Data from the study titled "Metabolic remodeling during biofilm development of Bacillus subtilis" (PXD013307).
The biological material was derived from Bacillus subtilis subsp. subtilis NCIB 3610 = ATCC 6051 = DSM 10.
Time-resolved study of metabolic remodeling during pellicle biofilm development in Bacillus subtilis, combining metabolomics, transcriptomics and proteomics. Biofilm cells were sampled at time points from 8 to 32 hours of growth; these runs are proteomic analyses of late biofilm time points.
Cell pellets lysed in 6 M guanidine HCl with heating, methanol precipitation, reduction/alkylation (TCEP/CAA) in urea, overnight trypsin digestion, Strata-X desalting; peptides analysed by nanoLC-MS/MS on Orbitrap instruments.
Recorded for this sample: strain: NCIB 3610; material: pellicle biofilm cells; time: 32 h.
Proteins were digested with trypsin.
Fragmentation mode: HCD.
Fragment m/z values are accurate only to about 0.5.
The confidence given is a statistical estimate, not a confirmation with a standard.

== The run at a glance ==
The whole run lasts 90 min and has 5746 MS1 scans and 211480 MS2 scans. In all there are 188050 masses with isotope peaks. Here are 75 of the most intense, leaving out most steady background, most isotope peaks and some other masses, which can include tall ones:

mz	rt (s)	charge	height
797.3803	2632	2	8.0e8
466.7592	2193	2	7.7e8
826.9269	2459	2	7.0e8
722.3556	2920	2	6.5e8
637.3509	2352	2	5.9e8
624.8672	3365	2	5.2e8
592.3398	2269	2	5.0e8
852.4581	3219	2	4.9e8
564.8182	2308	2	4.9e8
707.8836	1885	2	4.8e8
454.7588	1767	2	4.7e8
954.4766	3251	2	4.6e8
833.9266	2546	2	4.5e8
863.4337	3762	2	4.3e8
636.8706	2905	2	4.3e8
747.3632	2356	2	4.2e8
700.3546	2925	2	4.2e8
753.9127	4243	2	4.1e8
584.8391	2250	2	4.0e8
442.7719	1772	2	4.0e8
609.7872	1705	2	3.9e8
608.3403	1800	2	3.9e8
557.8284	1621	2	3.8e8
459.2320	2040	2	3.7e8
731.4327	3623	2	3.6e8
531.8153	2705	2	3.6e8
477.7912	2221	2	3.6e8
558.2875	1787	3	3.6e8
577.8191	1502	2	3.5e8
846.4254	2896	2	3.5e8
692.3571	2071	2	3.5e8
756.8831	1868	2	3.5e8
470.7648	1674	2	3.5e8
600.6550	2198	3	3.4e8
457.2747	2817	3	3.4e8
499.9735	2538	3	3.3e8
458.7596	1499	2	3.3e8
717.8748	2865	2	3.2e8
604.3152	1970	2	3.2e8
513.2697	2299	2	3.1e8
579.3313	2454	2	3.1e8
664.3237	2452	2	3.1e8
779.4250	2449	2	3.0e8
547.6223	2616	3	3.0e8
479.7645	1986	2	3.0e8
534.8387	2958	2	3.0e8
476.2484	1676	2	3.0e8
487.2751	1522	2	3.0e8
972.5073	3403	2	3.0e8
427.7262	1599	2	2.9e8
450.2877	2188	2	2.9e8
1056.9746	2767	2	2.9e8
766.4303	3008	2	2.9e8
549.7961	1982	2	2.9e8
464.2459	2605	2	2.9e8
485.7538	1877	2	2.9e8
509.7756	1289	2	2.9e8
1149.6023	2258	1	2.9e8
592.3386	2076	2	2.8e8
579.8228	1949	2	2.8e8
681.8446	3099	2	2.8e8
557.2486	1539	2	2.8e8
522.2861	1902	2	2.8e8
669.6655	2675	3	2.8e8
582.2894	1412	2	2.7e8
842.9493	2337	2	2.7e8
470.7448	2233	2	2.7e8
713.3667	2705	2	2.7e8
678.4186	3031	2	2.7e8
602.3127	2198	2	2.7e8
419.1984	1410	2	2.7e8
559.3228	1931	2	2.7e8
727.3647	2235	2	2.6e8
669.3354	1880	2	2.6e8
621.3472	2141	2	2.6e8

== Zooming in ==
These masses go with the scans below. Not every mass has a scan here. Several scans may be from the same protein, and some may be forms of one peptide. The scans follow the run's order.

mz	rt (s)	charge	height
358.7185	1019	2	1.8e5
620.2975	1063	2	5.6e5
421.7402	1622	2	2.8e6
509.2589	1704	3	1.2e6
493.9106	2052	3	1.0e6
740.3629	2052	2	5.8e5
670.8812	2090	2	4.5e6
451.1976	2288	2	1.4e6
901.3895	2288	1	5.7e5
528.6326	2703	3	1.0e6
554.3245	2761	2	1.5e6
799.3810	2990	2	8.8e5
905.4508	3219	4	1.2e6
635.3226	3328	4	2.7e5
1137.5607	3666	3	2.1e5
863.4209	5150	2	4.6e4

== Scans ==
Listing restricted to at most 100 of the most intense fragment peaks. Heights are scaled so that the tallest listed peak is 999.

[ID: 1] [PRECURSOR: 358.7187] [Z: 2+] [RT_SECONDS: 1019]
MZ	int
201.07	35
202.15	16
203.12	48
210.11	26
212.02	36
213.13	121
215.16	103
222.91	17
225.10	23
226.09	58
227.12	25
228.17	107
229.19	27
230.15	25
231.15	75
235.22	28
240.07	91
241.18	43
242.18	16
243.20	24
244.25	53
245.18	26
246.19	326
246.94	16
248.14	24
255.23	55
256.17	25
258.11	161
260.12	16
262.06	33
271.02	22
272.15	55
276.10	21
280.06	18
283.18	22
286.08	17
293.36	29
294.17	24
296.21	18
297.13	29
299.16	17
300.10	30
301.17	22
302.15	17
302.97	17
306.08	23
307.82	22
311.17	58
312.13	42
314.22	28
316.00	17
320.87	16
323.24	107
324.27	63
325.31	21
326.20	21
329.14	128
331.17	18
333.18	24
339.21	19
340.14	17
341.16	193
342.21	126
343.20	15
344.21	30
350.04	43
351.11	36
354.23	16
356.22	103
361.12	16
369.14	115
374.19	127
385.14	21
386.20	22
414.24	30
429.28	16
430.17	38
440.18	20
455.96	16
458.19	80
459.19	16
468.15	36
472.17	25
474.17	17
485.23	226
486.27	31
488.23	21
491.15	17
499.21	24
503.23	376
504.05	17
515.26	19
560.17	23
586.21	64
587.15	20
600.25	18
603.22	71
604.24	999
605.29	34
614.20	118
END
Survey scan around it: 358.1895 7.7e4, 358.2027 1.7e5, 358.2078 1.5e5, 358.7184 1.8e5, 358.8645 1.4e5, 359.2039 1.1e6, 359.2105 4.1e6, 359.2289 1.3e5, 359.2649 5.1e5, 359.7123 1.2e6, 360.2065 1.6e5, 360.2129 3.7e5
ID: none found

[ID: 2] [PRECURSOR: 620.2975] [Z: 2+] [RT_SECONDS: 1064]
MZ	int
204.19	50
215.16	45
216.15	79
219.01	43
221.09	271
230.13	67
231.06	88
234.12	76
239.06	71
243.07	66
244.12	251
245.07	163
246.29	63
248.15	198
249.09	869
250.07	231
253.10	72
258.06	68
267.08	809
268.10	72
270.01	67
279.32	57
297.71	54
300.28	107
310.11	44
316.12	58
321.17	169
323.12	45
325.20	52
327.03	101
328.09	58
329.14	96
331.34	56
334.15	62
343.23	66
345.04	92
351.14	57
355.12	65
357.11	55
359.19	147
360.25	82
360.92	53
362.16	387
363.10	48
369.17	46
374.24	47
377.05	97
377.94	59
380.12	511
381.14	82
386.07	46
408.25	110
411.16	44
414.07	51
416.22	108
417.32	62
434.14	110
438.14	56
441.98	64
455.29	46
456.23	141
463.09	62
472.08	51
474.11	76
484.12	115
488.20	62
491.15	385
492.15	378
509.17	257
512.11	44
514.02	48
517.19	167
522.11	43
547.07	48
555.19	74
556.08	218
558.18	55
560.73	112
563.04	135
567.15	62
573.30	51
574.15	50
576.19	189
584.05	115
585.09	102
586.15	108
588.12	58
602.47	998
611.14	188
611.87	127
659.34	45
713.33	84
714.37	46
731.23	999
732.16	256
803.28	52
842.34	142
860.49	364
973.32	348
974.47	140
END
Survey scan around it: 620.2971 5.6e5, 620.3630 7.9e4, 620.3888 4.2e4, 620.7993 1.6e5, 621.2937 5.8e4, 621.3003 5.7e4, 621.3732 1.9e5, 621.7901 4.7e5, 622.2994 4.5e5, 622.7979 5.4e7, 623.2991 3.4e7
ID: EHLEPAADETK (very strong, 99%)
Source protein: Penicillin V acylase (yxeI, P54948)
Fragment ions:
* 731.23 = y7
* 249.09 = b2-H2O
* 267.08 = b2
* 380.12 = b3
* 362.16 = b3-H2O
* 491.15 = b4-H2O
* 860.49 = y8
* 973.32 = y9
* 509.17 = b4
* 732.16 = y7 isotope
* 248.15 = y2
* 611.14 = precursor-H2O 2+
* 842.34 = y8-H2O
* 974.47 = y9 isotope
* 377.05 = y3
* 231.06 = y2-NH3
* 713.33 = y7-H2O
* 381.14 = b3 isotope
* 474.11 = y4-H2O
* 239.06 = a2
* 230.13 = y2-H2O
* 588.12 = b5-H2O
* 363.10 = b3-H2O isotope
* 714.37 = y7-H2O isotope
* 659.34 = b6-H2O

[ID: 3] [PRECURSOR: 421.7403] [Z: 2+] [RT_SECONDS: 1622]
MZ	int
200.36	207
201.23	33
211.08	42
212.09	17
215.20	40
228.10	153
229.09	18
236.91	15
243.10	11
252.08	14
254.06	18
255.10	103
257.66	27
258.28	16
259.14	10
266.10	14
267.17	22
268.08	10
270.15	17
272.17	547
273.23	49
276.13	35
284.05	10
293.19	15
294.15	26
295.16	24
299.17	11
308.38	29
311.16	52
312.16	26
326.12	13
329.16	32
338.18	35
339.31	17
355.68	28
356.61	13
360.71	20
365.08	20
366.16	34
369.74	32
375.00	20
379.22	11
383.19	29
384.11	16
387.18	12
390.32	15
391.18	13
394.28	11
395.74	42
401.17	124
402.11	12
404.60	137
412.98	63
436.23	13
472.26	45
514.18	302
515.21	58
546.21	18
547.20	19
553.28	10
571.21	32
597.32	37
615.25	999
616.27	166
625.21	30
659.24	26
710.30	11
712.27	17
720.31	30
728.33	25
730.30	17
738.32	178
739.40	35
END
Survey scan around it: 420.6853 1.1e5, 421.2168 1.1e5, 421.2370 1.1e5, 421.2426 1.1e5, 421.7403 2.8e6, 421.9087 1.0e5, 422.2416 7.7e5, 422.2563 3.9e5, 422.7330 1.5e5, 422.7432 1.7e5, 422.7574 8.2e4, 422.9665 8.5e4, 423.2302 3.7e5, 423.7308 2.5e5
ID: NLTIEPR (very strong, 99%)
Source protein: Penicillin V acylase (yxeI, P54948)
Fragment ions:
* 615.25 = y5
* 272.17 = y2
* 514.18 = y4
* 616.27 = y5 isotope
* 228.10 = b2
* 401.17 = y3
* 255.10 = y2-NH3
* 515.21 = y4 isotope
* 311.16 = b3-H2O
* 211.08 = b2-NH3
* 597.32 = y5-H2O
* 329.16 = b3
* 571.21 = b5
* 383.19 = y3-H2O
* 257.66 = y4 2+
* 728.33 = y6
* 402.11 = y3 isotope

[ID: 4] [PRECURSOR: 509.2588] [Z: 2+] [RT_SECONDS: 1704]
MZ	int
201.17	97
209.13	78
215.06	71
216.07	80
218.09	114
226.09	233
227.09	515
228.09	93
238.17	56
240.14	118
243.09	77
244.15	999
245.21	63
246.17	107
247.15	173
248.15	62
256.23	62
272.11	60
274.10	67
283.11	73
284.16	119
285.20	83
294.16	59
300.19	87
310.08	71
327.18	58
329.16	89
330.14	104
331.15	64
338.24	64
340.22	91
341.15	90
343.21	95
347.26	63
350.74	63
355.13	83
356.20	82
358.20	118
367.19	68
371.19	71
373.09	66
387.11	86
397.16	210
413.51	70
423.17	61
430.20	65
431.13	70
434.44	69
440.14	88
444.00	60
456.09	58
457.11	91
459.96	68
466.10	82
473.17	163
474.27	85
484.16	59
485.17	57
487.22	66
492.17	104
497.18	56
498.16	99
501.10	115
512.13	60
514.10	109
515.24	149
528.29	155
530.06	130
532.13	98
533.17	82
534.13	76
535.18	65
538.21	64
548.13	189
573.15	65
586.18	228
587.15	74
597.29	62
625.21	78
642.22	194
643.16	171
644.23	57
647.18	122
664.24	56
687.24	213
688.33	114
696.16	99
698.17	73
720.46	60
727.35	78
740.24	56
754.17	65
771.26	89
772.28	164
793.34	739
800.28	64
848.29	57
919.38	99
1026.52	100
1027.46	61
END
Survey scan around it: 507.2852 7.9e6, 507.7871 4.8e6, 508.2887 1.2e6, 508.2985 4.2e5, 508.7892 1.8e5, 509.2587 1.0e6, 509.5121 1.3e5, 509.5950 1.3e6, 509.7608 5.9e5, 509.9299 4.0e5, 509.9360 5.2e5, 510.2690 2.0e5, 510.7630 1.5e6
ID: AEESILELN (weak, 45%); alternatively another sequence or form (weak, 55%)
Source protein: a variant or close relative of Penicillin V acylase (yxeI, P54948), if the peptide is right
Fragment ions:
* 772.28 = b7
* 530.06 = b5
* 246.17 = y2
* 330.14 = b3
* 201.17 = b2
* 625.21 = b6-H2O
* 800.28 = y7-NH3
* 512.13 = b5-H2O

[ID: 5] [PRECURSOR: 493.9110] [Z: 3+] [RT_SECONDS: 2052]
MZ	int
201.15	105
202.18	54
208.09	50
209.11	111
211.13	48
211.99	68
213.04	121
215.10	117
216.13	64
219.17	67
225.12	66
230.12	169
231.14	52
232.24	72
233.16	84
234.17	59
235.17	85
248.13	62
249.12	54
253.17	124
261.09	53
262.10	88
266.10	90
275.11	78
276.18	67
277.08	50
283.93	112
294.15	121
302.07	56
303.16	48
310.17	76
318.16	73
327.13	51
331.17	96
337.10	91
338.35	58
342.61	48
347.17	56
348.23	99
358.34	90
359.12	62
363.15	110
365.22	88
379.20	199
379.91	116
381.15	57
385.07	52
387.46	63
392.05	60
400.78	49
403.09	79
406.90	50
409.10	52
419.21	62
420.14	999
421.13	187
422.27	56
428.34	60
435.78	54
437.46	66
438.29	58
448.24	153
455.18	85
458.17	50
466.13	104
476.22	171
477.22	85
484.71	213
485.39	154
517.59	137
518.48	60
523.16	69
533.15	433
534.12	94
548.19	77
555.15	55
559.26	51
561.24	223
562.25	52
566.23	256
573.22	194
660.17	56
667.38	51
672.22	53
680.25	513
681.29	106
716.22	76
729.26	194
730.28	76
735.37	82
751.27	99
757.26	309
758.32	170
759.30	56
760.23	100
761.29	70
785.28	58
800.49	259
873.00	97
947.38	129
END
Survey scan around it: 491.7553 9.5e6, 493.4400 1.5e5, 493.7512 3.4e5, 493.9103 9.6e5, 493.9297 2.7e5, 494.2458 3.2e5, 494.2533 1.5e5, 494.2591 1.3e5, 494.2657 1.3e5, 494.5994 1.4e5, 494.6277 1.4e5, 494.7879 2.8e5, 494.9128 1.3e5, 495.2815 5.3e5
ID: AHQTQYAFIGMGR (very strong, 99%)
Source protein: Penicillin V acylase (yxeI, P54948)
Fragment ions:
* 420.14 = y4
* 680.25 = y6
* 533.15 = y5
* 566.23 = b5
* 729.26 = b6
* 947.38 = b8
* 215.10 = y2-NH3
* 209.11 = b2
* 363.15 = y3
* 681.29 = y6 isotope
* 751.27 = y7
* 534.12 = y5 isotope
* 337.10 = b3
* 365.22 = b6 2+
* 403.09 = y4-NH3
* 548.19 = b5-H2O
* 730.28 = b6 isotope
* 559.26 = b10 2+

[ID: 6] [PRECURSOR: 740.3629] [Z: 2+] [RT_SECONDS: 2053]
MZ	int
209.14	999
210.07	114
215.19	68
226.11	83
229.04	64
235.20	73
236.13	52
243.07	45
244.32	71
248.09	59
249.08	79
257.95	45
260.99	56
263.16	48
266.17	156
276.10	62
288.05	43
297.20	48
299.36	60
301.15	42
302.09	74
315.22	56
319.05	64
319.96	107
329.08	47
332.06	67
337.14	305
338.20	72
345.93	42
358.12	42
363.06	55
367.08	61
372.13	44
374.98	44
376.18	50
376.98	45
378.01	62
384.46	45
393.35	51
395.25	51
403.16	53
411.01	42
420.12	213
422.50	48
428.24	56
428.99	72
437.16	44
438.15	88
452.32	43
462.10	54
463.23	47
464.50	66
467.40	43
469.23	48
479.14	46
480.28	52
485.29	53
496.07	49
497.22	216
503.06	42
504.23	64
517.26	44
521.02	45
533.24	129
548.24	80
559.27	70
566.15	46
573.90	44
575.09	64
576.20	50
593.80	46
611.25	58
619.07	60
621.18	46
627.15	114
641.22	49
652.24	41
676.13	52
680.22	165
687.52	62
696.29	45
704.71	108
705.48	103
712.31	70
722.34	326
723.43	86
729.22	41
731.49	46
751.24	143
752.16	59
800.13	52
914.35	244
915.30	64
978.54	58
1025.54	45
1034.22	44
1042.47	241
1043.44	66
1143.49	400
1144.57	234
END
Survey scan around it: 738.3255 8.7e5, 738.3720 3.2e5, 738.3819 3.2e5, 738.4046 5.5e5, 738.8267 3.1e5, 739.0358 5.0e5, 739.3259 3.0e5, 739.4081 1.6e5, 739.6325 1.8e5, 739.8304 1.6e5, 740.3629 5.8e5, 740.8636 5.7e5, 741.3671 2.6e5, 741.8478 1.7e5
The same neutral mass as scan 5, in a different charge state and at about the same time. The peaks in common include scan 5's b2, b3, b5, b6, y3, y5, y6 and y7.
ID: AHQTQYAFIGMGR (very strong, 99%)
Source protein: Penicillin V acylase (yxeI, P54948)
Fragment ions:
* 209.14 = b2
* 1143.49 = y10
* 337.14 = b3
* 914.35 = y8
* 1042.47 = y9
* 1144.57 = y10 isotope
* 420.12 = y4 or b4-H2O
* 680.22 = y6
* 751.24 = y7
* 533.24 = y5
* 704.71 = y12 2+
* 319.96 = b3-NH3
* 438.15 = b4
* 548.24 = b5-H2O
* 712.31 = b6-NH3
* 915.30 = y8 isotope
* 319.05 = b3-H2O
* 752.16 = y7 isotope
* 363.06 = y3
* 403.16 = y4-NH3
* 566.15 = b5
* 729.22 = b6

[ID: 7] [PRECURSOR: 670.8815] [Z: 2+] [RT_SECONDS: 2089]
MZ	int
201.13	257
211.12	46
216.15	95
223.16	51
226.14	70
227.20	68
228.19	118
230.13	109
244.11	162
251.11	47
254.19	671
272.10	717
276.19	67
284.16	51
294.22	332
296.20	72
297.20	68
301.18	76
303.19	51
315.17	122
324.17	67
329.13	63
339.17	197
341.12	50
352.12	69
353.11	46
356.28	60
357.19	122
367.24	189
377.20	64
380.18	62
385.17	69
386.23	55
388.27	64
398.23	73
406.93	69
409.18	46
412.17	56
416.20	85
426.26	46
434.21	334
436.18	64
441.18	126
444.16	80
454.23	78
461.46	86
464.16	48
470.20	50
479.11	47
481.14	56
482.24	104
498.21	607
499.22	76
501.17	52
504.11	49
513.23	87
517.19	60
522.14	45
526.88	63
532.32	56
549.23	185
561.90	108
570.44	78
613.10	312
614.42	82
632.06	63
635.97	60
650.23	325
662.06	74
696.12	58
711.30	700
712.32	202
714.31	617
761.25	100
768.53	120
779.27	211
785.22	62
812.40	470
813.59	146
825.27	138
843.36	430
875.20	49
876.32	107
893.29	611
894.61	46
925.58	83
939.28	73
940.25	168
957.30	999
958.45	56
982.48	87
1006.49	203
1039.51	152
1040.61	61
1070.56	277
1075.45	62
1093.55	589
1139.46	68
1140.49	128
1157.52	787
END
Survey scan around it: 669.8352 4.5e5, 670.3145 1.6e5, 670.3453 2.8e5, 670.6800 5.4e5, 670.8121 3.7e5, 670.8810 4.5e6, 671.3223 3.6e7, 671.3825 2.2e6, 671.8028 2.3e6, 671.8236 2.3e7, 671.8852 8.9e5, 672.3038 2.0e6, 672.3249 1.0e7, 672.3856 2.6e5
ID: LSTGGITPTGPAIR (strong, 90%)
Source protein: Uncharacterized protein YabS (yabS, P37561)
Fragment ions:
* 711.30 = y7
* 812.40 = y8
* 201.13 = b2
* 712.32 = y7 isotope
* 1039.51 = y11
* 813.59 = y8 isotope
* 1140.49 = y12
* 513.23 = y5
* 982.48 = y10 or b11
* 416.20 = b5
* 925.58 = y9
* 614.42 = y6 or y13 2+
* 398.23 = b5-H2O
* 388.27 = a5
* 1040.61 = y11 isotope
* 501.17 = a6
* 284.16 = b3-H2O

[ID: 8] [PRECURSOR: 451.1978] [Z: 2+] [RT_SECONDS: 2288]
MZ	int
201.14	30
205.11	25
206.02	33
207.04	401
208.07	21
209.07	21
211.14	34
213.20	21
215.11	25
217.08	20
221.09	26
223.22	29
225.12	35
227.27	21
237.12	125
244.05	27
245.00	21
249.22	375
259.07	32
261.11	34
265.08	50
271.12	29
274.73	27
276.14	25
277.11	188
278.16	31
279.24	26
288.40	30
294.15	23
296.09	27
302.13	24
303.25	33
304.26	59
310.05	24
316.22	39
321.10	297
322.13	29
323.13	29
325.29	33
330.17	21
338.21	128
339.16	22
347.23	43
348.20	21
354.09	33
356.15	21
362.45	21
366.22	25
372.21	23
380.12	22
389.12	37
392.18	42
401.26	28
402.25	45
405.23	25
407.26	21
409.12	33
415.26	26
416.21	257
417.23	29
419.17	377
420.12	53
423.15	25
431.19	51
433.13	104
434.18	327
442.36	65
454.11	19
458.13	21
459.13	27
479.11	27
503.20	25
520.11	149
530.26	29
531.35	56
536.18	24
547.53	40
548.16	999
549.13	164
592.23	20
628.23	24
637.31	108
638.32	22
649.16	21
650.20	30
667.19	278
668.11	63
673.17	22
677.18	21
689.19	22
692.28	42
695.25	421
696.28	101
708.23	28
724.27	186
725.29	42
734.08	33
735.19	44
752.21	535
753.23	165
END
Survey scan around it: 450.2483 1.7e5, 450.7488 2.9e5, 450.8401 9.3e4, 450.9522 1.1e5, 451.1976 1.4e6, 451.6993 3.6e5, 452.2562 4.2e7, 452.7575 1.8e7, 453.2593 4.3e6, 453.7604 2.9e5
ID: RFDEFGM (very strong, 98%)
Source protein: Uncharacterized protein YabS (yabS, P37561)
Fragment ions:
* 548.16 = b4
* 752.21 = b6
* 695.25 = b5
* 207.04 = y2
* 419.17 = b3
* 724.27 = a6
* 753.23 = b6 isotope
* 549.13 = b4 isotope
* 696.28 = b5 isotope
* 420.12 = b3 isotope
* 354.09 = y3
* 276.14 = a2

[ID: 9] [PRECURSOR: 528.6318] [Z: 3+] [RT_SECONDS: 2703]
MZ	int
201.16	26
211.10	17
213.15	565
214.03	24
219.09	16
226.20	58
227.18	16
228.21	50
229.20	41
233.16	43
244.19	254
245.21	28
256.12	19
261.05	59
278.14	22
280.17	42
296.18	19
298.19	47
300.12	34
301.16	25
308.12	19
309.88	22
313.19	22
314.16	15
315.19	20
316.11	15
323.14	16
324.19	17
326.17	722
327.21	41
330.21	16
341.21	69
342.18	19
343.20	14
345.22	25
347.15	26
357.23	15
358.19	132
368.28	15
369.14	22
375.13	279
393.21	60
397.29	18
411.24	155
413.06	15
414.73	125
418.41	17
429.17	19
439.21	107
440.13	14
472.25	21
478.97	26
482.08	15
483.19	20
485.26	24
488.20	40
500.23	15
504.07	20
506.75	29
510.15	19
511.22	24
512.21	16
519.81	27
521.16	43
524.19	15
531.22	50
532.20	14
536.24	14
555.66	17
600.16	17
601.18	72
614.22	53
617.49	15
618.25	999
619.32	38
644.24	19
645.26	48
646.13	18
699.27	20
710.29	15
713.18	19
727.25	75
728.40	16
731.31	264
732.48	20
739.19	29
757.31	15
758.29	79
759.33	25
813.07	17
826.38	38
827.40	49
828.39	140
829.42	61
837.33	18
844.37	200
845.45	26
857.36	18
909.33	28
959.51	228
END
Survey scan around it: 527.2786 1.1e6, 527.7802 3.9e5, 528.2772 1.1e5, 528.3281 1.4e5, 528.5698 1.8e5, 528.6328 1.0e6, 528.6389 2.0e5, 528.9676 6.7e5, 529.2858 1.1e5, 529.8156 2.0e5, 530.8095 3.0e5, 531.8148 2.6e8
ID: KQEVELVLNWTPK (strong, 90%)
Source protein: Uncharacterized protein YabS (yabS, P37561)
Fragment ions:
* 244.19 = y2
* 358.19 = a3
* 758.29 = y6
* 727.25 = b6
* 614.22 = b5
* 531.22 = y4
* 645.26 = y5
* 826.38 = b7
* 345.22 = y3
* 759.33 = y6 isotope
* 485.26 = b4
* 369.14 = b3-NH3
* 646.13 = y5 isotope
* 728.40 = b6 isotope
* 532.20 = y4 isotope

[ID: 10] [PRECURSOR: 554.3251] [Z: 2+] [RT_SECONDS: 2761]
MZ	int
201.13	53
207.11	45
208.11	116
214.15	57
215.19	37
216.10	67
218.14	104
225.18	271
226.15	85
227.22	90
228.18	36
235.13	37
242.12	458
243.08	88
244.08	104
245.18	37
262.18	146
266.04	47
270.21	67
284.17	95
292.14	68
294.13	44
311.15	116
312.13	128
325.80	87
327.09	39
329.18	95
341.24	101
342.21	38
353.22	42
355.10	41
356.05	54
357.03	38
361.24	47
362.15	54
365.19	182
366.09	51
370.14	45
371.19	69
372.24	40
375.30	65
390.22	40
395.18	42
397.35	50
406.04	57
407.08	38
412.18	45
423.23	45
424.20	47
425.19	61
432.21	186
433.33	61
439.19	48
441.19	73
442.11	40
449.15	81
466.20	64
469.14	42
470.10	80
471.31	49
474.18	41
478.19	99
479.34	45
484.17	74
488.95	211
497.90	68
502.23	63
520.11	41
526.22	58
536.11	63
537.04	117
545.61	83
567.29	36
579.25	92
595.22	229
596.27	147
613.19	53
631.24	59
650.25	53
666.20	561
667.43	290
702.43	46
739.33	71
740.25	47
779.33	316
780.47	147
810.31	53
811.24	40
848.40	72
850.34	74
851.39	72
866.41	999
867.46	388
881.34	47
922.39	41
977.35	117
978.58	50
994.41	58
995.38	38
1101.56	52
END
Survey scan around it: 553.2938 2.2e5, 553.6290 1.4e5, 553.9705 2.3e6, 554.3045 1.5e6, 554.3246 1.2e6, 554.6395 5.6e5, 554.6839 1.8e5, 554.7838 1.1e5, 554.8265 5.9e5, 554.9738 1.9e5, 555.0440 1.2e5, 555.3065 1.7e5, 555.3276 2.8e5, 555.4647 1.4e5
ID: LQSLSTLFAK (very strong, 99%)
Source protein: Uncharacterized protein YabS (yabS, P37561)
Fragment ions:
* 866.41 = y8
* 666.20 = y6
* 242.12 = b2
* 867.46 = y8 isotope
* 779.33 = y7
* 225.18 = b2-NH3
* 488.95 = y9-H2O 2+
* 365.19 = y3
* 780.47 = y7 isotope
* 312.13 = b3-NH3
* 311.15 = b3-H2O
* 218.14 = y2
* 478.19 = y4
* 329.18 = b3
* 579.25 = y5
* 848.40 = y8-H2O
* 425.19 = b4-NH3
* 994.41 = y9
* 214.15 = a2
* 613.19 = b6-NH3
* 366.09 = y3 isotope
* 424.20 = b4-H2O
* 995.38 = y9 isotope

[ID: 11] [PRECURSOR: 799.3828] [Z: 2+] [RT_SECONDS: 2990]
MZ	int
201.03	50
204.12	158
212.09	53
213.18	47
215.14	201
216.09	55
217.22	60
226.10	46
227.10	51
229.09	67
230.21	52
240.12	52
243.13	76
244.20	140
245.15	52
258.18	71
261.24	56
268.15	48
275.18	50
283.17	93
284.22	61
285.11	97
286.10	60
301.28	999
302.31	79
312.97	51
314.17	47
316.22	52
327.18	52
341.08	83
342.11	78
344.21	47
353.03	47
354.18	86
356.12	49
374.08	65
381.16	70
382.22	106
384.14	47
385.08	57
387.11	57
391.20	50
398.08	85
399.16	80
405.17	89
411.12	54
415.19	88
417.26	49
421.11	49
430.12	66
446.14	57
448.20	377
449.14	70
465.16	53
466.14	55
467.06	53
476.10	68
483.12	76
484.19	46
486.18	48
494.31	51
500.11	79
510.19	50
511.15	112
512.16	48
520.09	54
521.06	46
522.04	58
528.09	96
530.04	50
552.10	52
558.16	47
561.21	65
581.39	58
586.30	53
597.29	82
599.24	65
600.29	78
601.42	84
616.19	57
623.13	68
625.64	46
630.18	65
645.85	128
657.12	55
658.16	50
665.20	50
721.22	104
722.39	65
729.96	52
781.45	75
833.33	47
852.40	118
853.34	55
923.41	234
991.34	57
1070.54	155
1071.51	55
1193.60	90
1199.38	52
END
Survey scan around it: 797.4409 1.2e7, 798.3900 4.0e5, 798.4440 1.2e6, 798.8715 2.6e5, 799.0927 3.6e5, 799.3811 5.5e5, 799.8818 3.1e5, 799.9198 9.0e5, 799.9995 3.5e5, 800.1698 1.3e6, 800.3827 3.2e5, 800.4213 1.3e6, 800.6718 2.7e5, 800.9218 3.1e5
ID: IGNNEFAMC[Carbamidomethyl]IFPGK (very strong, 99%)
Source protein: Uncharacterized protein YabS (yabS, P37561)
Fragment ions:
* 301.28 = y3
* 448.20 = y4
* 923.41 = y8
* 204.12 = y2
* 1070.54 = y9
* 852.40 = y7
* 511.15 = b5-NH3
* 382.22 = b4-NH3
* 721.22 = y6
* 285.11 = b3
* 528.09 = b5
* 283.17 = y3-H2O
* 500.11 = a5
* 381.16 = b4-H2O
* 449.14 = y4 isotope
* 561.21 = y5
* 1071.51 = y9 isotope
* 853.34 = y7 isotope
* 510.19 = b5-H2O
* 268.15 = b3-NH3
* 512.16 = b5-NH3 isotope

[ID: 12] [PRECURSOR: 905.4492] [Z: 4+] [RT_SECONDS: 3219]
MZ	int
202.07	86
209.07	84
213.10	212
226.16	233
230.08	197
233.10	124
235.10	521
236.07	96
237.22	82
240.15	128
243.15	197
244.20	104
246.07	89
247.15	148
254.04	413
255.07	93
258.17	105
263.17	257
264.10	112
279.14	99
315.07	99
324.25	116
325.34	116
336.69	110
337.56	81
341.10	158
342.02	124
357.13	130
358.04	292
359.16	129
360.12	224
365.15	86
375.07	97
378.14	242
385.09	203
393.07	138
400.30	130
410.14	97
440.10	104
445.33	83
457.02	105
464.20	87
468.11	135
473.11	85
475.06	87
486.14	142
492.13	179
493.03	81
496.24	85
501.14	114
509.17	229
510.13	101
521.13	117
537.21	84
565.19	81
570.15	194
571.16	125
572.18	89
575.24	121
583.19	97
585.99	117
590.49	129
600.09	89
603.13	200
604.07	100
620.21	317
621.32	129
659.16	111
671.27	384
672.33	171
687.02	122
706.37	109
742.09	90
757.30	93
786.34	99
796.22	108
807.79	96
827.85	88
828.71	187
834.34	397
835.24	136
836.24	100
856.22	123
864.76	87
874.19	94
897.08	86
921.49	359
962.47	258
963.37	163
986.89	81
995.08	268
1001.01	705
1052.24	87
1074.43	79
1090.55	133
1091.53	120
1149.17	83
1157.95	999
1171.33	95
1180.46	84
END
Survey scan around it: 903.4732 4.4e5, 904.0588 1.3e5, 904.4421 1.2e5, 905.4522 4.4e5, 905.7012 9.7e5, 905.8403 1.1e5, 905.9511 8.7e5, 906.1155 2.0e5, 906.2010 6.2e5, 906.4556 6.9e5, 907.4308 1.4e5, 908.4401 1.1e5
ID: VYDNQPGVMTNSPDFIWHVTNLQQYTGIRPK (very strong, 99%)
Source protein: Penicillin V acylase (yxeI, P54948)
Fragment ions:
* 235.10 = a2
* 834.34 = y7
* 671.27 = y6
* 921.49 = y15 2+
* 620.21 = b5
* 962.47 = y8
* 263.17 = b2
* 378.14 = b3
* 360.12 = b3-H2O
* 570.15 = y5
* 492.13 = b4
* 672.33 = y6 isotope
* 963.37 = y8 isotope
* 835.24 = y7 isotope
* 1090.55 = y9
* 400.30 = y3
* 621.32 = b5 isotope
* 493.03 = b4 isotope

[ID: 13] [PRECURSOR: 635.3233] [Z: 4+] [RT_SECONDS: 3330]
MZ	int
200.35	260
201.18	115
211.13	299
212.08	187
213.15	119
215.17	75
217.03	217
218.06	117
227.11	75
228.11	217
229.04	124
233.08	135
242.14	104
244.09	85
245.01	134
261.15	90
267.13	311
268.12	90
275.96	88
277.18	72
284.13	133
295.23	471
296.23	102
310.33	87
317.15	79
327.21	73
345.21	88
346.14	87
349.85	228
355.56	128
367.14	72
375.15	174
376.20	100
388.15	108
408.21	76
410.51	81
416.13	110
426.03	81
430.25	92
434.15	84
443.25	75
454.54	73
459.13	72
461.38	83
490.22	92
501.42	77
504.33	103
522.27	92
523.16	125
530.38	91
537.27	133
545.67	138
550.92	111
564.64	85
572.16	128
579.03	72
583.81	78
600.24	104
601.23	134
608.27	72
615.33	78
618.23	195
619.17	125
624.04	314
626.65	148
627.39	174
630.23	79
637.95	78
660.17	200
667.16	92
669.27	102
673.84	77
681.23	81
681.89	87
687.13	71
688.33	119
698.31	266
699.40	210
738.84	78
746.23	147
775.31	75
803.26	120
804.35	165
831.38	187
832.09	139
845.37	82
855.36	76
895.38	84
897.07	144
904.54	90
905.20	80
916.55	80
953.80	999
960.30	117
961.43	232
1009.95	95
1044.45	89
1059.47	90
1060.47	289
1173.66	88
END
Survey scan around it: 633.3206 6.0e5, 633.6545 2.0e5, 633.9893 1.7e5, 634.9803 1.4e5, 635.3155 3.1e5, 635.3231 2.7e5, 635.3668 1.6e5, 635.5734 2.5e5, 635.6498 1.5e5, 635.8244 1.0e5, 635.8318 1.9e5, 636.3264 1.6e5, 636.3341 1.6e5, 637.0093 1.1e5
ID: no peptide assigned

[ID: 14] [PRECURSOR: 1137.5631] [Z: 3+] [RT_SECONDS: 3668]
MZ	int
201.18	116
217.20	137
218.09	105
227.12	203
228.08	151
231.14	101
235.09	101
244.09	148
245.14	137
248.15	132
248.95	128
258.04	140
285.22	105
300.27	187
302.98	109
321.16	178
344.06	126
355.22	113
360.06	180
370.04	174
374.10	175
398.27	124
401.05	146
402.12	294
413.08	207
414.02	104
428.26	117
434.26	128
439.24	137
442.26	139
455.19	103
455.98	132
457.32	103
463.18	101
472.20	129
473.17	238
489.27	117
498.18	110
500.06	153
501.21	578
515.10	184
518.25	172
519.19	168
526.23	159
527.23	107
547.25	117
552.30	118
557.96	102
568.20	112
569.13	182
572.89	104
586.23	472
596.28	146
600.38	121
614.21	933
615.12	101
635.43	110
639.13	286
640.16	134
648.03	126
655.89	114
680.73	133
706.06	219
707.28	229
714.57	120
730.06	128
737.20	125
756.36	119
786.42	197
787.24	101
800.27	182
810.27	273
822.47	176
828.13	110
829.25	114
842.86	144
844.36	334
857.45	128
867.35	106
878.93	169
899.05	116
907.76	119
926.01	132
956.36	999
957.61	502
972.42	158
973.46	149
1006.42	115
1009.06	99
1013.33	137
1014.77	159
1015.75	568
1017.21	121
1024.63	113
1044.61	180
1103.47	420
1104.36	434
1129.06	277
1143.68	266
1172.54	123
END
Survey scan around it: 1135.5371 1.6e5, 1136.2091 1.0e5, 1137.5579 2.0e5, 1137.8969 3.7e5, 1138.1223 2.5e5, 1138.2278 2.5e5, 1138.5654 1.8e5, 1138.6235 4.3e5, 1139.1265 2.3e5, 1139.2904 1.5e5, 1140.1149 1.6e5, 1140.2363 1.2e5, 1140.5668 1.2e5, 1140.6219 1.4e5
ID: KLGNILFADGINESGLSC[Carbamidomethyl]AALYFPGYAEYEK (strong, 90%)
Source protein: Penicillin V acylase (yxeI, P54948)
Fragment ions:
* 956.36 = y8
* 1103.47 = y9
* 639.13 = y5
* 413.08 = b4
* 786.42 = b7
* 526.23 = b5
* 972.42 = b9
* 439.24 = y3
* 1013.33 = y18 2+
* 640.16 = y5 isotope
* 857.45 = b8
* 568.20 = y4
* 787.24 = b7 isotope

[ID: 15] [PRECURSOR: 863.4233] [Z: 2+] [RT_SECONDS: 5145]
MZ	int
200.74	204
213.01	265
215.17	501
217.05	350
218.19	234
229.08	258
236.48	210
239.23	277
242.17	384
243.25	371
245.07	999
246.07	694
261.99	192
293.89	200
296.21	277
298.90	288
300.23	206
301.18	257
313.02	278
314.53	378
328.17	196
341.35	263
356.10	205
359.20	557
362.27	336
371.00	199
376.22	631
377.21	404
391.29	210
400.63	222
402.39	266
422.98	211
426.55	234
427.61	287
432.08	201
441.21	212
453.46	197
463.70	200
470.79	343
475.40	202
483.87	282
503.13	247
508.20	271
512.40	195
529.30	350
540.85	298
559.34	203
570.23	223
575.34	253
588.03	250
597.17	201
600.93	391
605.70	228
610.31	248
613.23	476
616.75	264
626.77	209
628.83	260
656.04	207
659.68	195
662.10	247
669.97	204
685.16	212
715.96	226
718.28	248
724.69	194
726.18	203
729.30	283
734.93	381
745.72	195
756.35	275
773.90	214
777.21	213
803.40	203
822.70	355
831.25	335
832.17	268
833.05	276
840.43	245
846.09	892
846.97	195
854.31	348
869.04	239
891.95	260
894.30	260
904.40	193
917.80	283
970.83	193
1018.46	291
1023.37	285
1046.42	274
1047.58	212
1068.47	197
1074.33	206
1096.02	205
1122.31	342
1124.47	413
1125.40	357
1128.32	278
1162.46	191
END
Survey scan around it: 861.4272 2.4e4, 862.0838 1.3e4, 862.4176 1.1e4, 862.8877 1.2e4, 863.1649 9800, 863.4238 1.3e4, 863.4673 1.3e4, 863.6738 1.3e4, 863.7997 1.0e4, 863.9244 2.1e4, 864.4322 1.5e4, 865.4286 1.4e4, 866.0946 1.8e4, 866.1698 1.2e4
ID: no peptide assigned

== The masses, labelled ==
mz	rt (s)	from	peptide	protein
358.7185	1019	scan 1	not assigned	-
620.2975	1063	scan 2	EHLEPAADETK	yxeI
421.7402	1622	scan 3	NLTIEPR	yxeI
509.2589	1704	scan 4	AEESILELN (only a guess)	a variant or close relative of yxeI, if the peptide is right
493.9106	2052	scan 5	AHQTQYAFIGMGR	yxeI
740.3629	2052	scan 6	AHQTQYAFIGMGR	yxeI
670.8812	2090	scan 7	LSTGGITPTGPAIR	yabS
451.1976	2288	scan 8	RFDEFGM	yabS
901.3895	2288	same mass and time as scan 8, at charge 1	RFDEFGM	yabS
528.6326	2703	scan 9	KQEVELVLNWTPK	yabS
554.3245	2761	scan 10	LQSLSTLFAK	yabS
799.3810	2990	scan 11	IGNNEFAMC[Carbamidomethyl]IFPGK	yabS
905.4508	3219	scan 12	VYDNQPGVMTNSPDFIWHVTNLQQYTGIRPK	yxeI
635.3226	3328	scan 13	not assigned	-
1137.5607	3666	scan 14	KLGNILFADGINESGLSC[Carbamidomethyl]AALYFPGYAEYEK	yxeI
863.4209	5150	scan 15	not assigned	-

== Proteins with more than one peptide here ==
- Scans 2, 3, 5, 6, 12 and 14: 5 peptides of Penicillin V acylase (yxeI, P54948). These scans cover residues 47-90, 152-158, 164-194 and 236-246 of its 328 residues. Scan 4 may belong here too.
- Scans 7, 8, 9, 10 and 11: 5 peptides of Uncharacterized protein YabS (yabS, P37561). These scans cover residues 167-217 and 239-245 of its 245 residues.